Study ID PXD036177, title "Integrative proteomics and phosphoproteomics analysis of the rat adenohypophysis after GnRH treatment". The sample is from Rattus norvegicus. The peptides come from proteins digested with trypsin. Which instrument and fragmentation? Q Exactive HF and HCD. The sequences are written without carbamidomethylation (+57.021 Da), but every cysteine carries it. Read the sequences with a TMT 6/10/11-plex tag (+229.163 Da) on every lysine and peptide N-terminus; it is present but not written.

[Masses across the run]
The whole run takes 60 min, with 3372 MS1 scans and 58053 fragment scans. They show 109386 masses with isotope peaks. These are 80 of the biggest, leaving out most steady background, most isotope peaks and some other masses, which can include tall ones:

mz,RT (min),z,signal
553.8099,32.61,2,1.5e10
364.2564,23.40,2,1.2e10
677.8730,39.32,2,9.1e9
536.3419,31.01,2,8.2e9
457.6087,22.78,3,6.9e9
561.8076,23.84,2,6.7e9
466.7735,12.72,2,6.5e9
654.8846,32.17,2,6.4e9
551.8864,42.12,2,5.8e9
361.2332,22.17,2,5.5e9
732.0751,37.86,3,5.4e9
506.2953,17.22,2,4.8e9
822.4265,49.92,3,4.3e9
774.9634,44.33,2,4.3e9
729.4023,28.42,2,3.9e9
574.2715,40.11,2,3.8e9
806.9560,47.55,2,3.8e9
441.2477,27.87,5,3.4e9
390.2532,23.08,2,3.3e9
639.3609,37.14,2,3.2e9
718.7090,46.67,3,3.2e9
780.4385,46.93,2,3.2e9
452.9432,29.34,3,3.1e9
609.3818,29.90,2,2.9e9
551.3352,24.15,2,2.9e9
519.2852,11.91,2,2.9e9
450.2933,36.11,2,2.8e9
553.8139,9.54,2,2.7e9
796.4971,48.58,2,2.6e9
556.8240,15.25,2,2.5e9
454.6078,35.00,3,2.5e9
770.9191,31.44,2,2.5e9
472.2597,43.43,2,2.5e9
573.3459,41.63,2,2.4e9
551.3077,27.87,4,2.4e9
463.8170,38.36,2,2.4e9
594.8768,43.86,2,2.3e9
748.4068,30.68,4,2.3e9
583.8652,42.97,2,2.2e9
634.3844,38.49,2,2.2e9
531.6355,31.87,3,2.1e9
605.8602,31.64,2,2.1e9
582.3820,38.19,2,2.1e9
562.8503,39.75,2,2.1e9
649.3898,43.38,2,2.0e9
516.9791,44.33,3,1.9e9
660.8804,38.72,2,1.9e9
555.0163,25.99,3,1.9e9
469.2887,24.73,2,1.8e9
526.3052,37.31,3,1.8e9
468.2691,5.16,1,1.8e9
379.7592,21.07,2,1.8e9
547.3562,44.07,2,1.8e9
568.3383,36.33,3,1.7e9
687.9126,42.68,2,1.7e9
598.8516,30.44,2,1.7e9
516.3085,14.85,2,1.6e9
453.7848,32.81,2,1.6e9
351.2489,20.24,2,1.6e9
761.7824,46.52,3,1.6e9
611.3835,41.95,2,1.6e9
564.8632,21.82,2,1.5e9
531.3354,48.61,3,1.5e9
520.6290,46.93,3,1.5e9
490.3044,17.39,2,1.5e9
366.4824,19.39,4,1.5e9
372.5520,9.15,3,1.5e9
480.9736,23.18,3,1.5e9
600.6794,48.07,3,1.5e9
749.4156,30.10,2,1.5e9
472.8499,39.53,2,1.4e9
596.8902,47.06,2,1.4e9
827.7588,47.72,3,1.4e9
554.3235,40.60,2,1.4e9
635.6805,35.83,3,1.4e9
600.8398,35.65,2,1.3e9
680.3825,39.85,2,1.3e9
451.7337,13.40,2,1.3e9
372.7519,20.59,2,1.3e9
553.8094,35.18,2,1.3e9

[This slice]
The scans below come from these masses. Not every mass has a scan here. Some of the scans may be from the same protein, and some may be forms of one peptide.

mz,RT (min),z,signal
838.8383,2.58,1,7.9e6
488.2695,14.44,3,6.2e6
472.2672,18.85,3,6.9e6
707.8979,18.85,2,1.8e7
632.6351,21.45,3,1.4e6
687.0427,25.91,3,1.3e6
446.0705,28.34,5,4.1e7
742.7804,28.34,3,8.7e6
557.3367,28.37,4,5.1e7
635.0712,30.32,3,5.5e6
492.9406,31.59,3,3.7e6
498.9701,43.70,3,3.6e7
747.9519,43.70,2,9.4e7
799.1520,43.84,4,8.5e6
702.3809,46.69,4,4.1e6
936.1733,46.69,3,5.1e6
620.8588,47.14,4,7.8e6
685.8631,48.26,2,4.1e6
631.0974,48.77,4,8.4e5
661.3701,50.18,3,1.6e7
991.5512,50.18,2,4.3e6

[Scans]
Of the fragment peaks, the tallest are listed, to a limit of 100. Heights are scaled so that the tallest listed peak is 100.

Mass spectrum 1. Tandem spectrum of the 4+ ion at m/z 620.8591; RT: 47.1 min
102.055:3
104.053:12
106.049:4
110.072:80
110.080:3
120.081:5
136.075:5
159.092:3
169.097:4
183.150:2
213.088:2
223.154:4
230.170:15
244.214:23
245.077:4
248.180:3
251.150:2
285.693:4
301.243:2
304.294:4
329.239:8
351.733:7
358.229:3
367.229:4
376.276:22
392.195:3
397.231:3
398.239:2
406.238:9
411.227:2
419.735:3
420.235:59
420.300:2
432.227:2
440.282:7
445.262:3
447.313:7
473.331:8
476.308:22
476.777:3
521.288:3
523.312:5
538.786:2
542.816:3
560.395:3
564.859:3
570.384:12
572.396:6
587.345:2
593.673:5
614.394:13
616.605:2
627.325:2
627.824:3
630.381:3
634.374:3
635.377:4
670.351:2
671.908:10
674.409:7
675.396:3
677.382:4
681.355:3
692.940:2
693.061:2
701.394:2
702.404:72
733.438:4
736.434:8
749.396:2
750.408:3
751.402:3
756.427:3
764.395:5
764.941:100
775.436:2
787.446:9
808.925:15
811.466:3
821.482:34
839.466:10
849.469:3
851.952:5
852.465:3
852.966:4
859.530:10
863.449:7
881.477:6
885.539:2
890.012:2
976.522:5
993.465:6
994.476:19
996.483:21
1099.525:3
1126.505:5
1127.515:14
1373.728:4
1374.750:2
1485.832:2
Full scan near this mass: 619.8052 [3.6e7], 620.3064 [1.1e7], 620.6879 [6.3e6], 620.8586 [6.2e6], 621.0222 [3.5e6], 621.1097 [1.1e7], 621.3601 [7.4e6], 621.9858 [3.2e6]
Rank 1: VFPEHIGEDVLRPAMLAK
Conf.: almost certain, 99%
Protein: KIF-binding protein (Kifbp, Q4G074)
Labelled peaks:
764.94	y12++
110.07	imm H
702.40	b4+
420.24	b5++
821.48	y13++
476.31	b2+
376.28	y1+
230.17	whole tag
614.39	y9++
104.05	imm M
839.47	b5+
859.53	y6+
671.91	y10++
329.24	b1+
736.43	y11++
447.31	y2+
674.41	y4-NH3+
120.08	imm F
593.67	y14+++
245.08	ED internal
223.15	HI-CO internal
169.10	PA internal
560.40	y3+
102.06	imm E
811.47	a5+
564.86	y8++
627.82	b9++ M+1
476.78	b6++
756.43	y12-NH3++
890.01	y14++
627.33	b9++
411.23	b5-H2O++
251.15	HI internal
616.61	precursor-NH3++++
301.24	a1+

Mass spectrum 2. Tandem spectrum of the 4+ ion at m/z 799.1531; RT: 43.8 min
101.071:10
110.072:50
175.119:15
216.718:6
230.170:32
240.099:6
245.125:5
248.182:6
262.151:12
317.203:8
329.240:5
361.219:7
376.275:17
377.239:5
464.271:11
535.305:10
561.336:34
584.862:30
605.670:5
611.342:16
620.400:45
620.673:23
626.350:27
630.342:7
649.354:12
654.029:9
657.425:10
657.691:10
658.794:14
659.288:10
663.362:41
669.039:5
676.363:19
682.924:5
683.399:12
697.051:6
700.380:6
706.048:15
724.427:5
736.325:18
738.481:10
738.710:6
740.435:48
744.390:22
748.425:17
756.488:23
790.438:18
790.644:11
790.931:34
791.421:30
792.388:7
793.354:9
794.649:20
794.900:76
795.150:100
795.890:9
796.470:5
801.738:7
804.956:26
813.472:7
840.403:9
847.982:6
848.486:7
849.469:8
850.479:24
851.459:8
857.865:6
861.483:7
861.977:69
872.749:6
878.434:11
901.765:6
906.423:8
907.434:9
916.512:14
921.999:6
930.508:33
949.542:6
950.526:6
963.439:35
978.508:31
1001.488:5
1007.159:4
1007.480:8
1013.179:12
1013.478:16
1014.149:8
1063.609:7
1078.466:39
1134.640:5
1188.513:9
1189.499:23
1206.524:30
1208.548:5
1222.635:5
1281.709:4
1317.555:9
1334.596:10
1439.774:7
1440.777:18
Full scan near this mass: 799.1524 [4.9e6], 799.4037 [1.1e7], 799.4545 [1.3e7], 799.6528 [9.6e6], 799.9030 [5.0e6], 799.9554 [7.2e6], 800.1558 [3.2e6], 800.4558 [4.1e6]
Rank 1: FSFLSKPVDENHQQDGDDDSLVSR
Conf.: almost certain, 99%
Protein: Nuclear pore complex protein Nup98-Nup96 (Nup98, P49793)
Labelled peaks:
795.15	precursor-NH3++++ M+1
794.90	precursor-NH3++++
861.98	b11++
110.07	imm H
740.44	b9++
663.36	b13+++
1078.47	y10+
963.44	y9+
561.34	y5+
930.51	b12++
230.17	whole tag
1206.52	y11+
584.86	b6++
804.96	b10++
1189.50	y11-NH3+
620.67	b12+++
744.39	b15+++
794.65	precursor-H2O++++
676.36	y6+
736.33	y13++
611.34	b3+
706.05	b14+++
175.12	y1+
658.79	y12-H2O++
262.15	y2+
464.27	b2+
659.29	y12-NH3++
101.07	imm Q
1317.56	y12-NH3+
1188.51	y11-H2O+
907.43	b20+++
793.35	y14++
906.42	y8+
361.22	y3+
801.74	b17+++
857.87	y15++
922.00	b12-NH3++
377.24	b1+
724.43	b4+
682.92	b8++
245.13	y2-NH3+
1007.16	b23+++
Apparently also in the isolation window: SFANVTEPFK [z=2] - y1+ 376.28, b3+ 535.31, y3+ 620.40, b4+ 649.35, b5+ 748.43, b6+ 849.47, b7+ 978.51, y8+ 1134.64, b9+ 1222.64, y9+ 1281.71

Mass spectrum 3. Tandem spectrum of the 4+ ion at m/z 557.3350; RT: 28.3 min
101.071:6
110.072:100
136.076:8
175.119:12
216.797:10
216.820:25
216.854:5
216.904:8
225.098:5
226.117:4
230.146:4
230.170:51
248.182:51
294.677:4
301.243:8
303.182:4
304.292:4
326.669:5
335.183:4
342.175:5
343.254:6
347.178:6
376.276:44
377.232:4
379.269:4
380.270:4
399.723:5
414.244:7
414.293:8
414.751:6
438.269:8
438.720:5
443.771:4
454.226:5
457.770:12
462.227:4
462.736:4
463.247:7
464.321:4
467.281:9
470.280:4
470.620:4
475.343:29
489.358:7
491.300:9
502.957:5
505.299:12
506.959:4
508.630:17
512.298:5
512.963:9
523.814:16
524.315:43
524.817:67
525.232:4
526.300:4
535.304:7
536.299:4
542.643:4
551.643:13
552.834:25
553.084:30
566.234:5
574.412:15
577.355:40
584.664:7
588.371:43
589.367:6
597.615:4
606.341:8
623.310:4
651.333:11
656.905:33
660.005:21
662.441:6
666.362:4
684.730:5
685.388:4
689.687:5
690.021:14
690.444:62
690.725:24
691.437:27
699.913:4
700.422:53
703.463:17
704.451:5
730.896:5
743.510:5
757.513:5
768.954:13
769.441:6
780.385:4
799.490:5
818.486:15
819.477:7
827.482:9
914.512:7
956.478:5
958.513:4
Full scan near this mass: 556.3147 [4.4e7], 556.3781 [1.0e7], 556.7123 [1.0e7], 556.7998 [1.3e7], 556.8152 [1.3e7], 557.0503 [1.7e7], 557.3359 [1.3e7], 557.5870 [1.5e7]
Rank 1: LAYLHSHKDEVVK
Conf.: almost certain, 99%
Protein: IQ motif containing GTPase activating protein 1 (Iqgap1, A0A8I6AJK7)
Labelled peaks:
110.07	imm H
690.44	b4+
700.42	y8++
230.17	whole tag
376.28	y1+
588.37	y6++
577.36	b3+
656.91	y7++
553.08	precursor-NH3++++
475.34	y2+
552.83	precursor-H2O++++
703.46	y4+
508.63	b9+++
574.41	y3+
818.49	y5+
551.64	b10+++
768.95	y9++
457.77	b6++
827.48	b5+
512.96	y9+++
467.28	y8+++
438.27	y7+++
414.29	b2+
136.08	imm Y
584.66	b11+++
914.51	b6+
343.25	b1+
662.44	a4+
225.10	HS internal
470.28	b8+++
526.30	b7++

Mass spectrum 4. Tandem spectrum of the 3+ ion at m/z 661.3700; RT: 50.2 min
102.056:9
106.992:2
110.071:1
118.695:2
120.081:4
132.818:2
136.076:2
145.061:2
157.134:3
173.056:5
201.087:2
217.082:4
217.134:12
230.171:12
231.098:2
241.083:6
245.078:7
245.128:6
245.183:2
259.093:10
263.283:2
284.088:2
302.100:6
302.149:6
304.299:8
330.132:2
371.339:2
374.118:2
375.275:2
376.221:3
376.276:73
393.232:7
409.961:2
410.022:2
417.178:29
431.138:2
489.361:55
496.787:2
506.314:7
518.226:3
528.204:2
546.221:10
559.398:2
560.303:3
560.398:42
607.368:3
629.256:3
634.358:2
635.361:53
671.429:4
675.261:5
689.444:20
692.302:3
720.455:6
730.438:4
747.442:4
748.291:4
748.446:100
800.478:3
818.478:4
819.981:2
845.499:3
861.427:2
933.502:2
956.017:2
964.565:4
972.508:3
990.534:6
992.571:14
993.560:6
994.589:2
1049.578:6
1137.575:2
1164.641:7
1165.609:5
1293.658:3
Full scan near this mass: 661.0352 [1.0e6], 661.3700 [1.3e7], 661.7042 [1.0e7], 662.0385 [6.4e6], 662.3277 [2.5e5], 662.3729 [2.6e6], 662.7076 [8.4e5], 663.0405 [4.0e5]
Rank 1: YIELPFGDEEALK
Conf.: almost certain, 99%
Protein: Cathepsin S (Ctss, Q02765)
Labelled peaks:
748.45	b4+
376.28	y1+
489.36	y2+
635.36	b3+
560.40	y3+
417.18	PFGD internal
689.44	y4+
992.57	b6+
217.13	PF-CO internal
230.17	whole tag
259.09	EE internal
546.22	PFGDE internal
102.06	imm E
245.08	DE internal
506.31	b2+
393.23	b1+
302.10	GDE internal
990.53	y7+
1049.58	b7+
245.13	PF internal
720.46	a4+
302.15	PFG internal
241.08	EE-H2O internal
675.26	PFGDEE internal
173.06	GD internal
120.08	imm F
818.48	y5+
671.43	y4-H2O+
730.44	b4-H2O+
964.57	a6+
217.08	DE-CO internal
560.30	y8-H2O++
607.37	a3+
1293.66	b9+
800.48	y5-H2O+
845.50	b5+
284.09	GDE-H2O internal
933.50	y6+
374.12	DEE internal
245.18	y2++
231.10	EE-CO internal
330.13	EEA internal
136.08	imm Y
201.09	EA internal
145.06	GD-CO internal

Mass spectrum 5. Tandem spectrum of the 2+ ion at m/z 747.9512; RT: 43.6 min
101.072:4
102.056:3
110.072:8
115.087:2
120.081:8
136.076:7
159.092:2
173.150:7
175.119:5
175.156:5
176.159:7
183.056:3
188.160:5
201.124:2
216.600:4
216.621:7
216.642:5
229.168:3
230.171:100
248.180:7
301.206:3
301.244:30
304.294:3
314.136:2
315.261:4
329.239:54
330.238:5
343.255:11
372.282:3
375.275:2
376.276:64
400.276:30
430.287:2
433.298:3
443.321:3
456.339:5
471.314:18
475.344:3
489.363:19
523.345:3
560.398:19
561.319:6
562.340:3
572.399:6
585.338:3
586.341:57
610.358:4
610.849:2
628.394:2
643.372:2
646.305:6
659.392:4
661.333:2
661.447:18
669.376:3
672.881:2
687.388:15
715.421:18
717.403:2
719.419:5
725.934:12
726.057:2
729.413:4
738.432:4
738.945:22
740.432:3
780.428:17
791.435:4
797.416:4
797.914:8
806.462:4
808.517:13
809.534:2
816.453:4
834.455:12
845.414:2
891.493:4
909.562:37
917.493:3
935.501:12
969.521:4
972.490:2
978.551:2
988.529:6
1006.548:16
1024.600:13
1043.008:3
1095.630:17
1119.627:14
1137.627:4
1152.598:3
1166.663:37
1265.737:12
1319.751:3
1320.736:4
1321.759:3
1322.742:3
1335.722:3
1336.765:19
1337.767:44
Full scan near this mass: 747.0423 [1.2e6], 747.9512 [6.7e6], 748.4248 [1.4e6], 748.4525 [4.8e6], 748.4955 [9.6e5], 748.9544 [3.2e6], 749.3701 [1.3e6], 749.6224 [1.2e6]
Rank 1: VAADTFTALK
Conf.: almost certain, 99%
Protein: IQ motif containing GTPase activating protein 1 (Iqgap1, A0A8I6AJK7)
Labelled peaks:
230.17	whole tag
376.28	y1+
586.34	b4+
329.24	b1+
1166.66	y9+
909.56	y6+
301.24	a1+
400.28	b2+
738.95	precursor-H2O++
560.40	y3+
489.36	y2+
661.45	y4+
471.31	b3+
1095.63	y8+
1006.55	b8+
687.39	b5+
1119.63	b9+
808.52	y5+
834.46	b6+
935.50	b7+
120.08	imm F
988.53	b8-H2O+
806.46	a6+
659.39	a5+
816.45	b6-H2O+
372.28	a2+
917.49	b7-H2O+
669.38	b5-H2O+
443.32	a3+
978.55	a8+

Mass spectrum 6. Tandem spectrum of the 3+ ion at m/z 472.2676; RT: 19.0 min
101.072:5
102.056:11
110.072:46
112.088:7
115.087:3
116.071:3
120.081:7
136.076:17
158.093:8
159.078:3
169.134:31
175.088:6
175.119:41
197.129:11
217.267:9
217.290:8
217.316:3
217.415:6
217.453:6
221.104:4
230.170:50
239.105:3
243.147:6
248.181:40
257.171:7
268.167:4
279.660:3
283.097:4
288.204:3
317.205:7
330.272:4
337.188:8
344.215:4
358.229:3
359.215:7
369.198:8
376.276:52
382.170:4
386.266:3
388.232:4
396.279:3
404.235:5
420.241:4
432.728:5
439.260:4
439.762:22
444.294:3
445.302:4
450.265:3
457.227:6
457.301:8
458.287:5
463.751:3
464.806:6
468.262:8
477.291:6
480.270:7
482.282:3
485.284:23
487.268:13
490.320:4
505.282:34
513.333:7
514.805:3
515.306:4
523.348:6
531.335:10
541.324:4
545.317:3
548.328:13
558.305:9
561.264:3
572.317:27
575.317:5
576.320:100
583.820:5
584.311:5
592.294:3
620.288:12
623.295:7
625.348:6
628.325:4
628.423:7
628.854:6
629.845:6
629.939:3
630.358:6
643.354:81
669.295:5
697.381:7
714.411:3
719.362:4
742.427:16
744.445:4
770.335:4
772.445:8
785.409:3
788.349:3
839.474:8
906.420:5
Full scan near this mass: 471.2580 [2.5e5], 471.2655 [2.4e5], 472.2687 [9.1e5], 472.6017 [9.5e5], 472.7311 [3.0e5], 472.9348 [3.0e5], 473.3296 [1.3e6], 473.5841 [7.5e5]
Rank 1: SSTAPVASPNVR
Conf.: almost certain, 99%
Protein: Pyruvate carboxylase, mitochondrial (Pc, P52873)
Labelled peaks:
576.32	b4+
643.35	y6+
230.17	whole tag
175.12	y1+
505.28	b3+
572.32	y5+
485.28	y4+
742.43	y7+
487.27	b3-H2O+
548.33	a4+
558.31	b4-H2O+
839.47	y8+
772.45	b6+
158.09	y1-NH3+
468.26	y4-NH3+
317.21	b1+
112.09	imm R-NH3
477.29	a3+
625.35	y6-H2O+
243.15	y4++
404.24	b2+
744.45	a6+
420.24	y8++
388.23	y3+
268.17	APV internal

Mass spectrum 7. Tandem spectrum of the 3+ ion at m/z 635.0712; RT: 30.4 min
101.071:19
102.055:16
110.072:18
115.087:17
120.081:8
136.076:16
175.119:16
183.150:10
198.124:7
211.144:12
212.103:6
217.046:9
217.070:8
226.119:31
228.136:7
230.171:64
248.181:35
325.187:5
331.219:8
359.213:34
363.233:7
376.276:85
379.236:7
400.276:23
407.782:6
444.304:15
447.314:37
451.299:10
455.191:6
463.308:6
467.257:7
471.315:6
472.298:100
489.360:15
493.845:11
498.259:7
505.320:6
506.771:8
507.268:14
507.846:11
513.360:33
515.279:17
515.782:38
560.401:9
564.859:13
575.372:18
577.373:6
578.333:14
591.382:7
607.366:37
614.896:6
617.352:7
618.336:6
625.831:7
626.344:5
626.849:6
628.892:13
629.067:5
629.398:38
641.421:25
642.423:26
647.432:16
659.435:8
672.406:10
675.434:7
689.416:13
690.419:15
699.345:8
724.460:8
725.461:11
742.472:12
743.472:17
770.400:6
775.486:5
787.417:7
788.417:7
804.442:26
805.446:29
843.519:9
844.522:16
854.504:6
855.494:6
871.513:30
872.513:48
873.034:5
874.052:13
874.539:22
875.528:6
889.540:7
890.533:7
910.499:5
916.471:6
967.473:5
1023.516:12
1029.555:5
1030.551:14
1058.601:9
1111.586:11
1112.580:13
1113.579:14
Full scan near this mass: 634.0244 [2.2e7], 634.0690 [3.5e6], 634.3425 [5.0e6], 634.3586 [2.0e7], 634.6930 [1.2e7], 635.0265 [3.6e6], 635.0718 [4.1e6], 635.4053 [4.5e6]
Rank 1: KINSLNQSALK
Conf.: almost certain, 99%
Protein: KIF-binding protein (Kifbp, Q4G074)
Labelled peaks:
376.28	y1+
230.17	whole tag
872.51	y6-NH3+
629.40	precursor-NH3+++
871.51	y6-H2O+
101.07	imm Q
647.43	y4+
489.36	y2+
628.89	b7++
564.86	b6++
507.85	b5++
451.30	b4++
672.41	b8++
560.40	y3+
889.54	y6+
379.24	y5-H2O++
407.78	b3++
775.49	y5+
629.07	precursor-H2O+++

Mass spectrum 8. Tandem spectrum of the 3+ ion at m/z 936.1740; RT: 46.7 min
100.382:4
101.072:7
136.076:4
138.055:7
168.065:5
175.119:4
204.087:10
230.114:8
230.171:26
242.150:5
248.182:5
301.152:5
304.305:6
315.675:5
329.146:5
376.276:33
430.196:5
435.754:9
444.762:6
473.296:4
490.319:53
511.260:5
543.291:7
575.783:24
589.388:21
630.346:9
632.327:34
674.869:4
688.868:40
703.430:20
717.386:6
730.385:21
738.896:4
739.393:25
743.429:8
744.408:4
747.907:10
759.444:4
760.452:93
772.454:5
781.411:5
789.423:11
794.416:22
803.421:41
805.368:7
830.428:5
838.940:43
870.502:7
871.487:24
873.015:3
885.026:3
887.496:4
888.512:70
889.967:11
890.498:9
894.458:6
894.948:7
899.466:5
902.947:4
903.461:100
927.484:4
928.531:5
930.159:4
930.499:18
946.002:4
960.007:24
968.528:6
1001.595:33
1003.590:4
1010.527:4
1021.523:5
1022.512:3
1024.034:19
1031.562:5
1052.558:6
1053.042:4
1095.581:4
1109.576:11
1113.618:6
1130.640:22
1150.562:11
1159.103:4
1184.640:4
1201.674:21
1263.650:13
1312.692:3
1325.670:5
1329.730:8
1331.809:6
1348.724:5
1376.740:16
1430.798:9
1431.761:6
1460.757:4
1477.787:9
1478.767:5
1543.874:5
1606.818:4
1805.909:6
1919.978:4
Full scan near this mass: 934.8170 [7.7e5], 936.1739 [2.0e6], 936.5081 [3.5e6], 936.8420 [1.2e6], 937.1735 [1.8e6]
Rank 1: ERDVYEELLTQAEIQGNVNK
Conf.: highly likely, 90%
Lower-ranked matches: REDVYEELLTQAEIQGNVNK (less likely, 5%)
The peaks leave doubt about the order of one residue pair.
Protein: IQ motif containing GTPase activating protein 1 (Iqgap1, A0A8I6AJK7)
Labelled peaks for the first candidate:
903.46	b13++
760.45	y5+
888.51	y6+
490.32	y2+
838.94	b12++
803.42	b11++
688.87	b9++
632.33	b8++
376.28	y1+
1001.60	y7+
230.17	whole tag
739.39	b10++
960.01	b14++
871.49	y6-NH3+
575.78	b7++
1130.64	y8+
794.42	b11-H2O++
589.39	y3+
1201.67	y9+
730.39	b10-H2O++
703.43	y4+
1024.03	b15++
930.50	precursor-NH3+++
1376.74	b9+
1263.65	b8+
1150.56	b7+
1109.58	b17++
630.35	b3+
1477.79	b10+
1430.80	y11+
230.11	TQ internal
1329.73	y10+
743.43	y5-NH3+
894.95	b13-NH3++
101.07	imm Q
1805.91	b13+
444.76	y6++
1113.62	y8-NH3+
1052.56	b16++
894.46	b13-H2O++
830.43	b12-NH3++
315.68	b3++
1543.87	y12+
511.26	b6++
329.15	QAE internal
242.15	IQ internal
1021.52	b6+
430.20	TQAE internal
301.15	TQA internal
930.16	precursor-H2O+++
1184.64	y9-NH3+
473.30	y2-NH3+
1159.10	b18++
1460.76	b10-NH3+
136.08	imm Y
1312.69	y10-NH3+

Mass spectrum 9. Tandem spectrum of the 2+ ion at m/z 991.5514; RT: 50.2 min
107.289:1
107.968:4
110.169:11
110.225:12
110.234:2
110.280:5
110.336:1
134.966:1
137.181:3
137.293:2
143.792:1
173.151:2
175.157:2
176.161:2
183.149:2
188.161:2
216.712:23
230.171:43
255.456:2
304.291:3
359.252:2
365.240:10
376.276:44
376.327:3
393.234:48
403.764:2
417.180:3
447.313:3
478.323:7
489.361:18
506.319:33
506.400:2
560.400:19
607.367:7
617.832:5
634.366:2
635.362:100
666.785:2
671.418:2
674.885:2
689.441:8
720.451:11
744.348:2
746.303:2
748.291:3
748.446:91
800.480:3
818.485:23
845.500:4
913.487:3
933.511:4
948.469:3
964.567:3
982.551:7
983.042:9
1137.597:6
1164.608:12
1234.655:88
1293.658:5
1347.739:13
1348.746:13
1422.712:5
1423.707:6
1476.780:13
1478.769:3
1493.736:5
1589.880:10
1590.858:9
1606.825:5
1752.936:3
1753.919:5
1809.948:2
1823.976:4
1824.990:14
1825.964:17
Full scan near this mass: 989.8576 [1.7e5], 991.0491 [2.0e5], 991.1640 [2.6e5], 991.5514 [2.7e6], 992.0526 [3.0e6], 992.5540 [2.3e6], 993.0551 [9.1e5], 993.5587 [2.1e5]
The same neutral mass as scan 4, at another charge and at about the same time. Recurring here: scan 4's b5+, b9+, y1+, y2+, y3+, y4+, y5+ and y6+.
Rank 1: YIELPFGDEEALK
Conf.: almost certain, 99%
Protein: Cathepsin S (Ctss, Q02765)
Labelled peaks:
635.36	b3+
748.45	b4+
1234.66	y9+
393.23	b1+
376.28	y1+
230.17	whole tag
506.32	b2+
818.49	y5+
560.40	y3+
489.36	y2+
1348.75	y10+ M+1
1347.74	y10+
1476.78	y11+
1164.61	b8+
720.45	a4+
1589.88	y12+
365.24	a1+
983.04	precursor-NH3++
689.44	y4+
478.32	a2+
607.37	a3+
982.55	precursor-H2O++
1137.60	y8+
1423.71	b10+ M+1
1606.83	b12+
1493.74	b11+
1422.71	b10+
1293.66	b9+
617.83	y9++
933.51	y6+
845.50	b5+
417.18	PFGD internal
800.48	y5-H2O+
359.25	y1-NH3+

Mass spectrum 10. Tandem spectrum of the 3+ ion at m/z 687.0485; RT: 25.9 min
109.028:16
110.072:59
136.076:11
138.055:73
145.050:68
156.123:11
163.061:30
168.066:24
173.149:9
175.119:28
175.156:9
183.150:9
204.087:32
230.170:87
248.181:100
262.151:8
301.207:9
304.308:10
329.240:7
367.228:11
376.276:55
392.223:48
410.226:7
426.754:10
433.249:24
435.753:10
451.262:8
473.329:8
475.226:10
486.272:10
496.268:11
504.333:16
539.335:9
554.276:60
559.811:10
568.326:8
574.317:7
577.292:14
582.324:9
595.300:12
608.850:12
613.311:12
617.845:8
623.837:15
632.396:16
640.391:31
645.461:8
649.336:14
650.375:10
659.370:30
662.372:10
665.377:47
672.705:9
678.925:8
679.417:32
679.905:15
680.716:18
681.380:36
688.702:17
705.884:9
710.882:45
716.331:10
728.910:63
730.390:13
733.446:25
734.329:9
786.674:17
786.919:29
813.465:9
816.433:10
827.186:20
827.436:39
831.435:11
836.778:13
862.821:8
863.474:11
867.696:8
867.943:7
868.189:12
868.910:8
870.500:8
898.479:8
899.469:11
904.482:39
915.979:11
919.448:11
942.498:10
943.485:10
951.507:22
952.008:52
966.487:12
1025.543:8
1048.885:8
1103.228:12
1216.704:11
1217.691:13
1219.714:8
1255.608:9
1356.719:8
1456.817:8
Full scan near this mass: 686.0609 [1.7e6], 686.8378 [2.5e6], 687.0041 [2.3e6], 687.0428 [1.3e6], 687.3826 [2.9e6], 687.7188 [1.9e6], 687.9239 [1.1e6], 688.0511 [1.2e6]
Rank 1: VQQVEEM[Oxidation]VHTQQK via the M+1 peak
Conf.: about even, 45%
Protein: Palmdelphin (Palmd, Q4KM62), if the peptide is right
Labelled peaks:
230.17	whole tag
110.07	imm H
376.28	y1+
665.38	precursor-CH4SO+++
733.45	y4+
680.72	precursor-H2O+++
504.33	y2+
632.40	y3+
577.29	y12+++
367.23	y4++
426.75	y5-H2O++
435.75	y5++
942.50	b6+
813.47	b5+
870.50	y5+
568.33	b3-NH3+
1025.54	b7-CH4SO+
329.24	b1+

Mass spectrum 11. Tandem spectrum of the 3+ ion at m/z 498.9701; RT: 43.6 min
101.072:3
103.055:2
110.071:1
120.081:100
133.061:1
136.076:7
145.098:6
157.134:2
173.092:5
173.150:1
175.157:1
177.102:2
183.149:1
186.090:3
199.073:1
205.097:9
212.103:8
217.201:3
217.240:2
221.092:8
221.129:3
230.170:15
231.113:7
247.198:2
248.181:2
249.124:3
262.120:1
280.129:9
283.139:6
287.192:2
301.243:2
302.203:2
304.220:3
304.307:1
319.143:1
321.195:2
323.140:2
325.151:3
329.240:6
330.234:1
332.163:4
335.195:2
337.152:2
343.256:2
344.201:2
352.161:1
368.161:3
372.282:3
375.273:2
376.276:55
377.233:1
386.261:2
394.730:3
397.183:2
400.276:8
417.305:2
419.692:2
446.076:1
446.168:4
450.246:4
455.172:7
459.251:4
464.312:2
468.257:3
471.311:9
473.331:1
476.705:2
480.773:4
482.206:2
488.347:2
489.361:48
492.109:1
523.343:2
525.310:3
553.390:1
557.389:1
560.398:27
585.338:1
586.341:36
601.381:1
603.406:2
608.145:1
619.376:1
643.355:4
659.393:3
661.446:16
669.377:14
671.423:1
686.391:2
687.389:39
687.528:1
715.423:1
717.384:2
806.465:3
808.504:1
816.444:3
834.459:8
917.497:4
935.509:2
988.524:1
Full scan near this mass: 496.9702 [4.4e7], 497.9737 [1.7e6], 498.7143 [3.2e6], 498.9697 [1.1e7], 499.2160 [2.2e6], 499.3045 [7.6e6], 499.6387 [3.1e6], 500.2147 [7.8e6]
The same neutral mass as scan 5, at another charge and at about the same time. The peaks in common include that scan's b4+, b5+, b6+, b7+, y1+, y2+, y3+ and y4+.
Rank 1: VAADTFTALK
Conf.: almost certain, 99%
Protein: IQ motif containing GTPase activating protein 1 (Iqgap1, A0A8I6AJK7)
Labelled peaks:
120.08	imm F
376.28	y1+
489.36	y2+
687.39	b5+
586.34	b4+
560.40	y3+
661.45	y4+
230.17	whole tag
669.38	b5-H2O+
471.31	b3+
400.28	b2+
834.46	b6+
231.11	TF-H2O internal
145.10	TA-CO internal
329.24	b1+
173.09	TA internal
917.50	b7-H2O+
372.28	a2+
249.12	TF internal
806.47	a6+
659.39	a5+
816.44	b6-H2O+
221.13	TF-CO internal
935.51	b7+
301.24	a1+
988.52	b8-H2O+

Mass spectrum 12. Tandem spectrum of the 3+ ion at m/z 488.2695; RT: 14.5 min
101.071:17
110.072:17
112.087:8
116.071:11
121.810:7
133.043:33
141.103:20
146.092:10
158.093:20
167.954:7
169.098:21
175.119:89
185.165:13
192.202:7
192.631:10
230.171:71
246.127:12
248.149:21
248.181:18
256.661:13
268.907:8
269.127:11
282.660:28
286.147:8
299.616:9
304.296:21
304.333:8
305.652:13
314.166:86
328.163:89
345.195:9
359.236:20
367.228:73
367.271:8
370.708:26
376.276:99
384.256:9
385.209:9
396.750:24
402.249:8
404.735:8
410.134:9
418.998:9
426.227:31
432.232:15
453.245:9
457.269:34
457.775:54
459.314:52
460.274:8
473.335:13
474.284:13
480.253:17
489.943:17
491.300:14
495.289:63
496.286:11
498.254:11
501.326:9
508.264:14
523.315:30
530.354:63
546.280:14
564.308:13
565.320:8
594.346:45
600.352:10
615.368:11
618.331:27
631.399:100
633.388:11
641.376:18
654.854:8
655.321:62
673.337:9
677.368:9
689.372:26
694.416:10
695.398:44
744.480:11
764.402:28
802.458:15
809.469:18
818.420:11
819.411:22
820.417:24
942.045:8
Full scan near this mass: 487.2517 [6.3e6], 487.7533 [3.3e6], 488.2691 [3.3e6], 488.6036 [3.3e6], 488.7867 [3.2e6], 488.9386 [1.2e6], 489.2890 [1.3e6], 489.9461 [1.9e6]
Rank 1: HQCITAM[Oxidation]K
Conf.: almost certain, 99%
Protein: Nuclear pore complex protein Nup98-Nup96 (Nup98, P49793)
Labelled peaks:
631.40	y4-CH4SO+
376.28	y1+
328.16	b3++
367.23	b1+
230.17	whole tag
495.29	b2+
530.35	y3-CH4SO+
655.32	b3+
459.31	y2-CH4SO+
594.35	y3+
695.40	y4+
133.04	imm C(cam)
426.23	b5-H2O++
523.32	y2+
248.15	b2++
101.07	imm Q
110.07	imm H
744.48	y5-CH4SO+

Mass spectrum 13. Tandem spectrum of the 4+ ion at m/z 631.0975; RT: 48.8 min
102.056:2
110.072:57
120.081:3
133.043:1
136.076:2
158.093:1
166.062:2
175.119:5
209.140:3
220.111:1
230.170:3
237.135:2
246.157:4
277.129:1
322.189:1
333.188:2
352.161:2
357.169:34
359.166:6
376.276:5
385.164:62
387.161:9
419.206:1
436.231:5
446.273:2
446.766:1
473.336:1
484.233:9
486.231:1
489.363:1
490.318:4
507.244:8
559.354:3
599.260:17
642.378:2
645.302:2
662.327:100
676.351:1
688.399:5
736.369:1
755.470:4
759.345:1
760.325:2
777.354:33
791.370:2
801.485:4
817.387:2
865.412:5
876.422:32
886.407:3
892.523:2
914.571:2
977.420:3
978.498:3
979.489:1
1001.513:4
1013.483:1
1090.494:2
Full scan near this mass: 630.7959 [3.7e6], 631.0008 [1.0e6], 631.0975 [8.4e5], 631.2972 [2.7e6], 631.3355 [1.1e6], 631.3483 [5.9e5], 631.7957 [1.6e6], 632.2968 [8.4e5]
Against scan 8, the neutral mass is about 285.14 Da lighter. Shared peaks include scan 8's y1+ and y2+. Moved by the same mass: scan 8's b6+ to 736.37 (b4+ here), b7+ to 865.41 (b5+ here), b8+ to 978.50 (b6+ here).
Rank 1: DVYEELLTQAEIQGNVNK
Conf.: highly likely, 90%
Protein: IQ motif containing GTPase activating protein 1 (Iqgap1, A0A8I6AJK7)
Labelled peaks:
376.28	y1+
865.41	b5+
490.32	y2+
978.50	b6+
230.17	whole tag
102.06	imm E
136.08	imm Y
736.37	b4+
Apparently also in the isolation window: GAGTDEGCLIEILASR [z=3] - y1+ 175.12, y3+ 333.19, y4+ 446.27, y5+ 559.35, y6+ 688.40, y7+ 801.49, b7+ 817.39, y8+ 914.57, b8+ 977.42

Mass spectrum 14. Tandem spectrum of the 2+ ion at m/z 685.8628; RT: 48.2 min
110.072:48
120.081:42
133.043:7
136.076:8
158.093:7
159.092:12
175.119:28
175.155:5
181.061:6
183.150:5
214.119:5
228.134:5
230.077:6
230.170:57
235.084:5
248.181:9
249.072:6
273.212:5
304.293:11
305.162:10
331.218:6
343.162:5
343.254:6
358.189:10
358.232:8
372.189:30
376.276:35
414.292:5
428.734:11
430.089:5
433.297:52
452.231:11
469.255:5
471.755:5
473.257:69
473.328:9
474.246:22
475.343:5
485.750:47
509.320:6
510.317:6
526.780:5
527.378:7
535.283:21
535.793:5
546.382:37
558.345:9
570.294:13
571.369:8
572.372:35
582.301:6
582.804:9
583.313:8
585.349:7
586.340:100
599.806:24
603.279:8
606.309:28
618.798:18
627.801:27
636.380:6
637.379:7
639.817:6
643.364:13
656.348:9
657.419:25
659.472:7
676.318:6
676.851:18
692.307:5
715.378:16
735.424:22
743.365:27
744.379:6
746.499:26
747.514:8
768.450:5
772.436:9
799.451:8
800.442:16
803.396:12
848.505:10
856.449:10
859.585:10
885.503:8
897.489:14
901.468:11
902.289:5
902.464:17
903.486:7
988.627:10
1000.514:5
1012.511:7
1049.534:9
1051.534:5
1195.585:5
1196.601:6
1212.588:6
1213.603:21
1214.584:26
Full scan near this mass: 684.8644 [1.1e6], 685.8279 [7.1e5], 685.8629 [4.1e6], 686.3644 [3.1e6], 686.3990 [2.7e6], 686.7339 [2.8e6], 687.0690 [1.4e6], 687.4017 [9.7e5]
Rank 1: EDELSVFFR
Conf.: almost certain, 99%
Protein: Ubiquitin carboxyl-terminal hydrolase MINDY-1 (Mindy1, Q5BJQ2)
Labelled peaks:
230.17	whole tag
120.08	imm F
175.12	y1+
474.25	b2+
676.85	precursor-H2O++
902.46	b6+
897.49	y7+
803.40	b5+
452.23	y3-NH3+
305.16	y2-NH3+
1049.53	b7+
603.28	b3+
158.09	y1-NH3+
1012.51	y8+
1196.60	b8+
331.22	a1+
768.45	y6+
469.26	y3+
Apparently also in the isolation window: DFNHINVELSLLGK [z=3] - y1+ 376.28, y2+ 433.30, y3+ 546.38, b3+ 606.31, b4+ 743.37, y5+ 746.50, b5+ 856.45, y6+ 859.59, y7+ 988.63

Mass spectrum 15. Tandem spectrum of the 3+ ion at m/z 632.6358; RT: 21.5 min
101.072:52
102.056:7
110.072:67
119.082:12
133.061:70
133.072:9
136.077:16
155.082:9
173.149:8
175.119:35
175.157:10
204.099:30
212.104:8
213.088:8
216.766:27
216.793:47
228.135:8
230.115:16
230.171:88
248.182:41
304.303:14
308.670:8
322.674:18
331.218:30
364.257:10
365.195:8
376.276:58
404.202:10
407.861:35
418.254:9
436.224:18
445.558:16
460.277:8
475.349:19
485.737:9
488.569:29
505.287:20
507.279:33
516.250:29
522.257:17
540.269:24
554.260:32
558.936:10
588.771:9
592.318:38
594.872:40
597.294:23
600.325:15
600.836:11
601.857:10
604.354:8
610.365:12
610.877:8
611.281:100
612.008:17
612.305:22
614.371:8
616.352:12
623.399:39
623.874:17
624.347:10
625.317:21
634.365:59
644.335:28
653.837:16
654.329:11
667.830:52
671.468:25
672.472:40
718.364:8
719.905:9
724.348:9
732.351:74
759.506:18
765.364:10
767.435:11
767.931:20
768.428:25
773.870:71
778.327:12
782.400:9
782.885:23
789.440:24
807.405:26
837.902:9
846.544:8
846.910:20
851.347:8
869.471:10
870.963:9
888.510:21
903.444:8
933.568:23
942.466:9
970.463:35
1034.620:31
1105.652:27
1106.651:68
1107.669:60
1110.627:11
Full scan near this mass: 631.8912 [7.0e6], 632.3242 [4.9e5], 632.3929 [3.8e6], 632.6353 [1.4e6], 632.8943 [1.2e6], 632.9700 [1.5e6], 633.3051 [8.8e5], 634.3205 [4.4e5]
Rank 1: GGYHYYHNLETQAGG
Conf.: almost certain, 99%
Protein: IQ motif containing GTPase activating protein 1 (Iqgap1, A0A8I6AJK7)
Labelled peaks:
611.28	b8++
230.17	whole tag
732.35	b10++
773.87	b11-H2O++
133.06	y2+
110.07	imm H
667.83	b9++
101.07	imm Q
970.46	b6+
507.28	b3+
554.26	b7++
204.10	y3+
644.34	b4+
807.41	b5+
782.89	b11++
846.91	b12++
322.67	b4++
136.08	imm Y
404.20	b5++
942.47	a6+
837.90	b12-H2O++
485.74	b6++
365.20	HNL internal
102.06	imm E

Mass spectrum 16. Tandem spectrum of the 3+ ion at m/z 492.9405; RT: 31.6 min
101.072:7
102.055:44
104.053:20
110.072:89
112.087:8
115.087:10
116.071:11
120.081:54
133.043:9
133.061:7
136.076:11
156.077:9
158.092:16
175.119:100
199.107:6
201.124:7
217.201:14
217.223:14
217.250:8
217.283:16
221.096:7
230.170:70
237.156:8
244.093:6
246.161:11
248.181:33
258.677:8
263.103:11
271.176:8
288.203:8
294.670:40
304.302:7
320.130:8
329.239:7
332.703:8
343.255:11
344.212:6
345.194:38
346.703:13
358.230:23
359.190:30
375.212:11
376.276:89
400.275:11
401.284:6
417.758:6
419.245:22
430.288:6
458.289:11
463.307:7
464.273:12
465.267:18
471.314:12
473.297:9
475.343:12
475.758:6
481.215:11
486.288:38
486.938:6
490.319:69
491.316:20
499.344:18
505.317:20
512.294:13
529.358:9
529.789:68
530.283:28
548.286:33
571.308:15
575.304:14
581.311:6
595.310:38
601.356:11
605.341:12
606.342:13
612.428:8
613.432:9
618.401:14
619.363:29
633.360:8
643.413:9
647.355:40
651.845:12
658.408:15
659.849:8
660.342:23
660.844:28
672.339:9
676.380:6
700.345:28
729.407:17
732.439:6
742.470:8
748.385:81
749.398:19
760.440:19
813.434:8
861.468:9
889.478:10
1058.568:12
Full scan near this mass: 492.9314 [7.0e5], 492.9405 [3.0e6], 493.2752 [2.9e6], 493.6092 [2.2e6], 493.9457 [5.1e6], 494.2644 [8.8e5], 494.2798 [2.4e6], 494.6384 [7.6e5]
Rank 1: SRDEIVEMIR
Conf.: almost certain, 99%
Protein: Unconventional myosin-XVIIIa (Myo18a, D3ZFD0)
Labelled peaks:
175.12	y1+
230.17	whole tag
529.79	b7++
102.06	imm E
294.67	b3++
647.36	y5+
595.31	b8++
548.29	y4+
359.19	b4++
700.35	b4-NH3+
419.25	y3+
104.05	imm M
760.44	y6+
465.27	b6++
158.09	y1-NH3+
571.31	b3-NH3+
651.85	b9++
1058.57	b7+
889.48	y7+
271.18	y2-NH3+
237.16	b2++
813.43	b5-NH3+
112.09	imm R-NH3
288.20	y2+
486.94	precursor-H2O+++

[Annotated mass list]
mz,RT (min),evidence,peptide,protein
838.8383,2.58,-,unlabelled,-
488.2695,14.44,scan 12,HQCITAM[Oxidation]K,Nup98
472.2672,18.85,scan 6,SSTAPVASPNVR,Pc
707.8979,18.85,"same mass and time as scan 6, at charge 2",SSTAPVASPNVR,Pc
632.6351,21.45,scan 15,GGYHYYHNLETQAGG,Iqgap1
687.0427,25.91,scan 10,VQQVEEM[Oxidation]VHTQQK via the M+1 peak (only a guess),"Palmd, if the peptide is right"
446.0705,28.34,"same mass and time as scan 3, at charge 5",LAYLHSHKDEVVK,Iqgap1
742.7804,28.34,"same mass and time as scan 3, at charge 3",LAYLHSHKDEVVK,Iqgap1
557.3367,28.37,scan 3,LAYLHSHKDEVVK,Iqgap1
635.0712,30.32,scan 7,KINSLNQSALK,Kifbp
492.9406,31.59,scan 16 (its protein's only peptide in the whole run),SRDEIVEMIR,Myo18a (rests on one peptide)
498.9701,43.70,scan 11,VAADTFTALK,Iqgap1
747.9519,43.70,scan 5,VAADTFTALK,Iqgap1
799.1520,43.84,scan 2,FSFLSKPVDENHQQDGDDDSLVSR,Nup98
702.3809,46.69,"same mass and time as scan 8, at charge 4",ERDVYEELLTQAEIQGNVNK,Iqgap1
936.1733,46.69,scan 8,ERDVYEELLTQAEIQGNVNK,Iqgap1
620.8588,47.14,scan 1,VFPEHIGEDVLRPAMLAK,Kifbp
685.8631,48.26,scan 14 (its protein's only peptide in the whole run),EDELSVFFR,Mindy1 (rests on one peptide)
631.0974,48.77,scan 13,DVYEELLTQAEIQGNVNK,Iqgap1
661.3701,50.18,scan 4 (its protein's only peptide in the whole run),YIELPFGDEEALK,Ctss (rests on one peptide)
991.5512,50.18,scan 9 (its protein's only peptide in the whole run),YIELPFGDEEALK,Ctss (rests on one peptide)

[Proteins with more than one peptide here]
- Scans 1 and 7: 2 peptides of KIF-binding protein (Kifbp, Q4G074). These scans cover residues 501-511 and 526-543 of its 617 residues.
- Scans 2 and 12: 2 peptides of Nuclear pore complex protein Nup98-Nup96 (Nup98, P49793). These scans cover residues 186-193 and 634-657 of its 1816 residues.
- Scans 3, 5, 8, 11, 13 and 15: 5 peptides of IQ motif containing GTPase activating protein 1 (Iqgap1, A0A8I6AJK7). These scans cover residues 351-360, 402-421, 811-825 and 918-930 of its 1776 residues.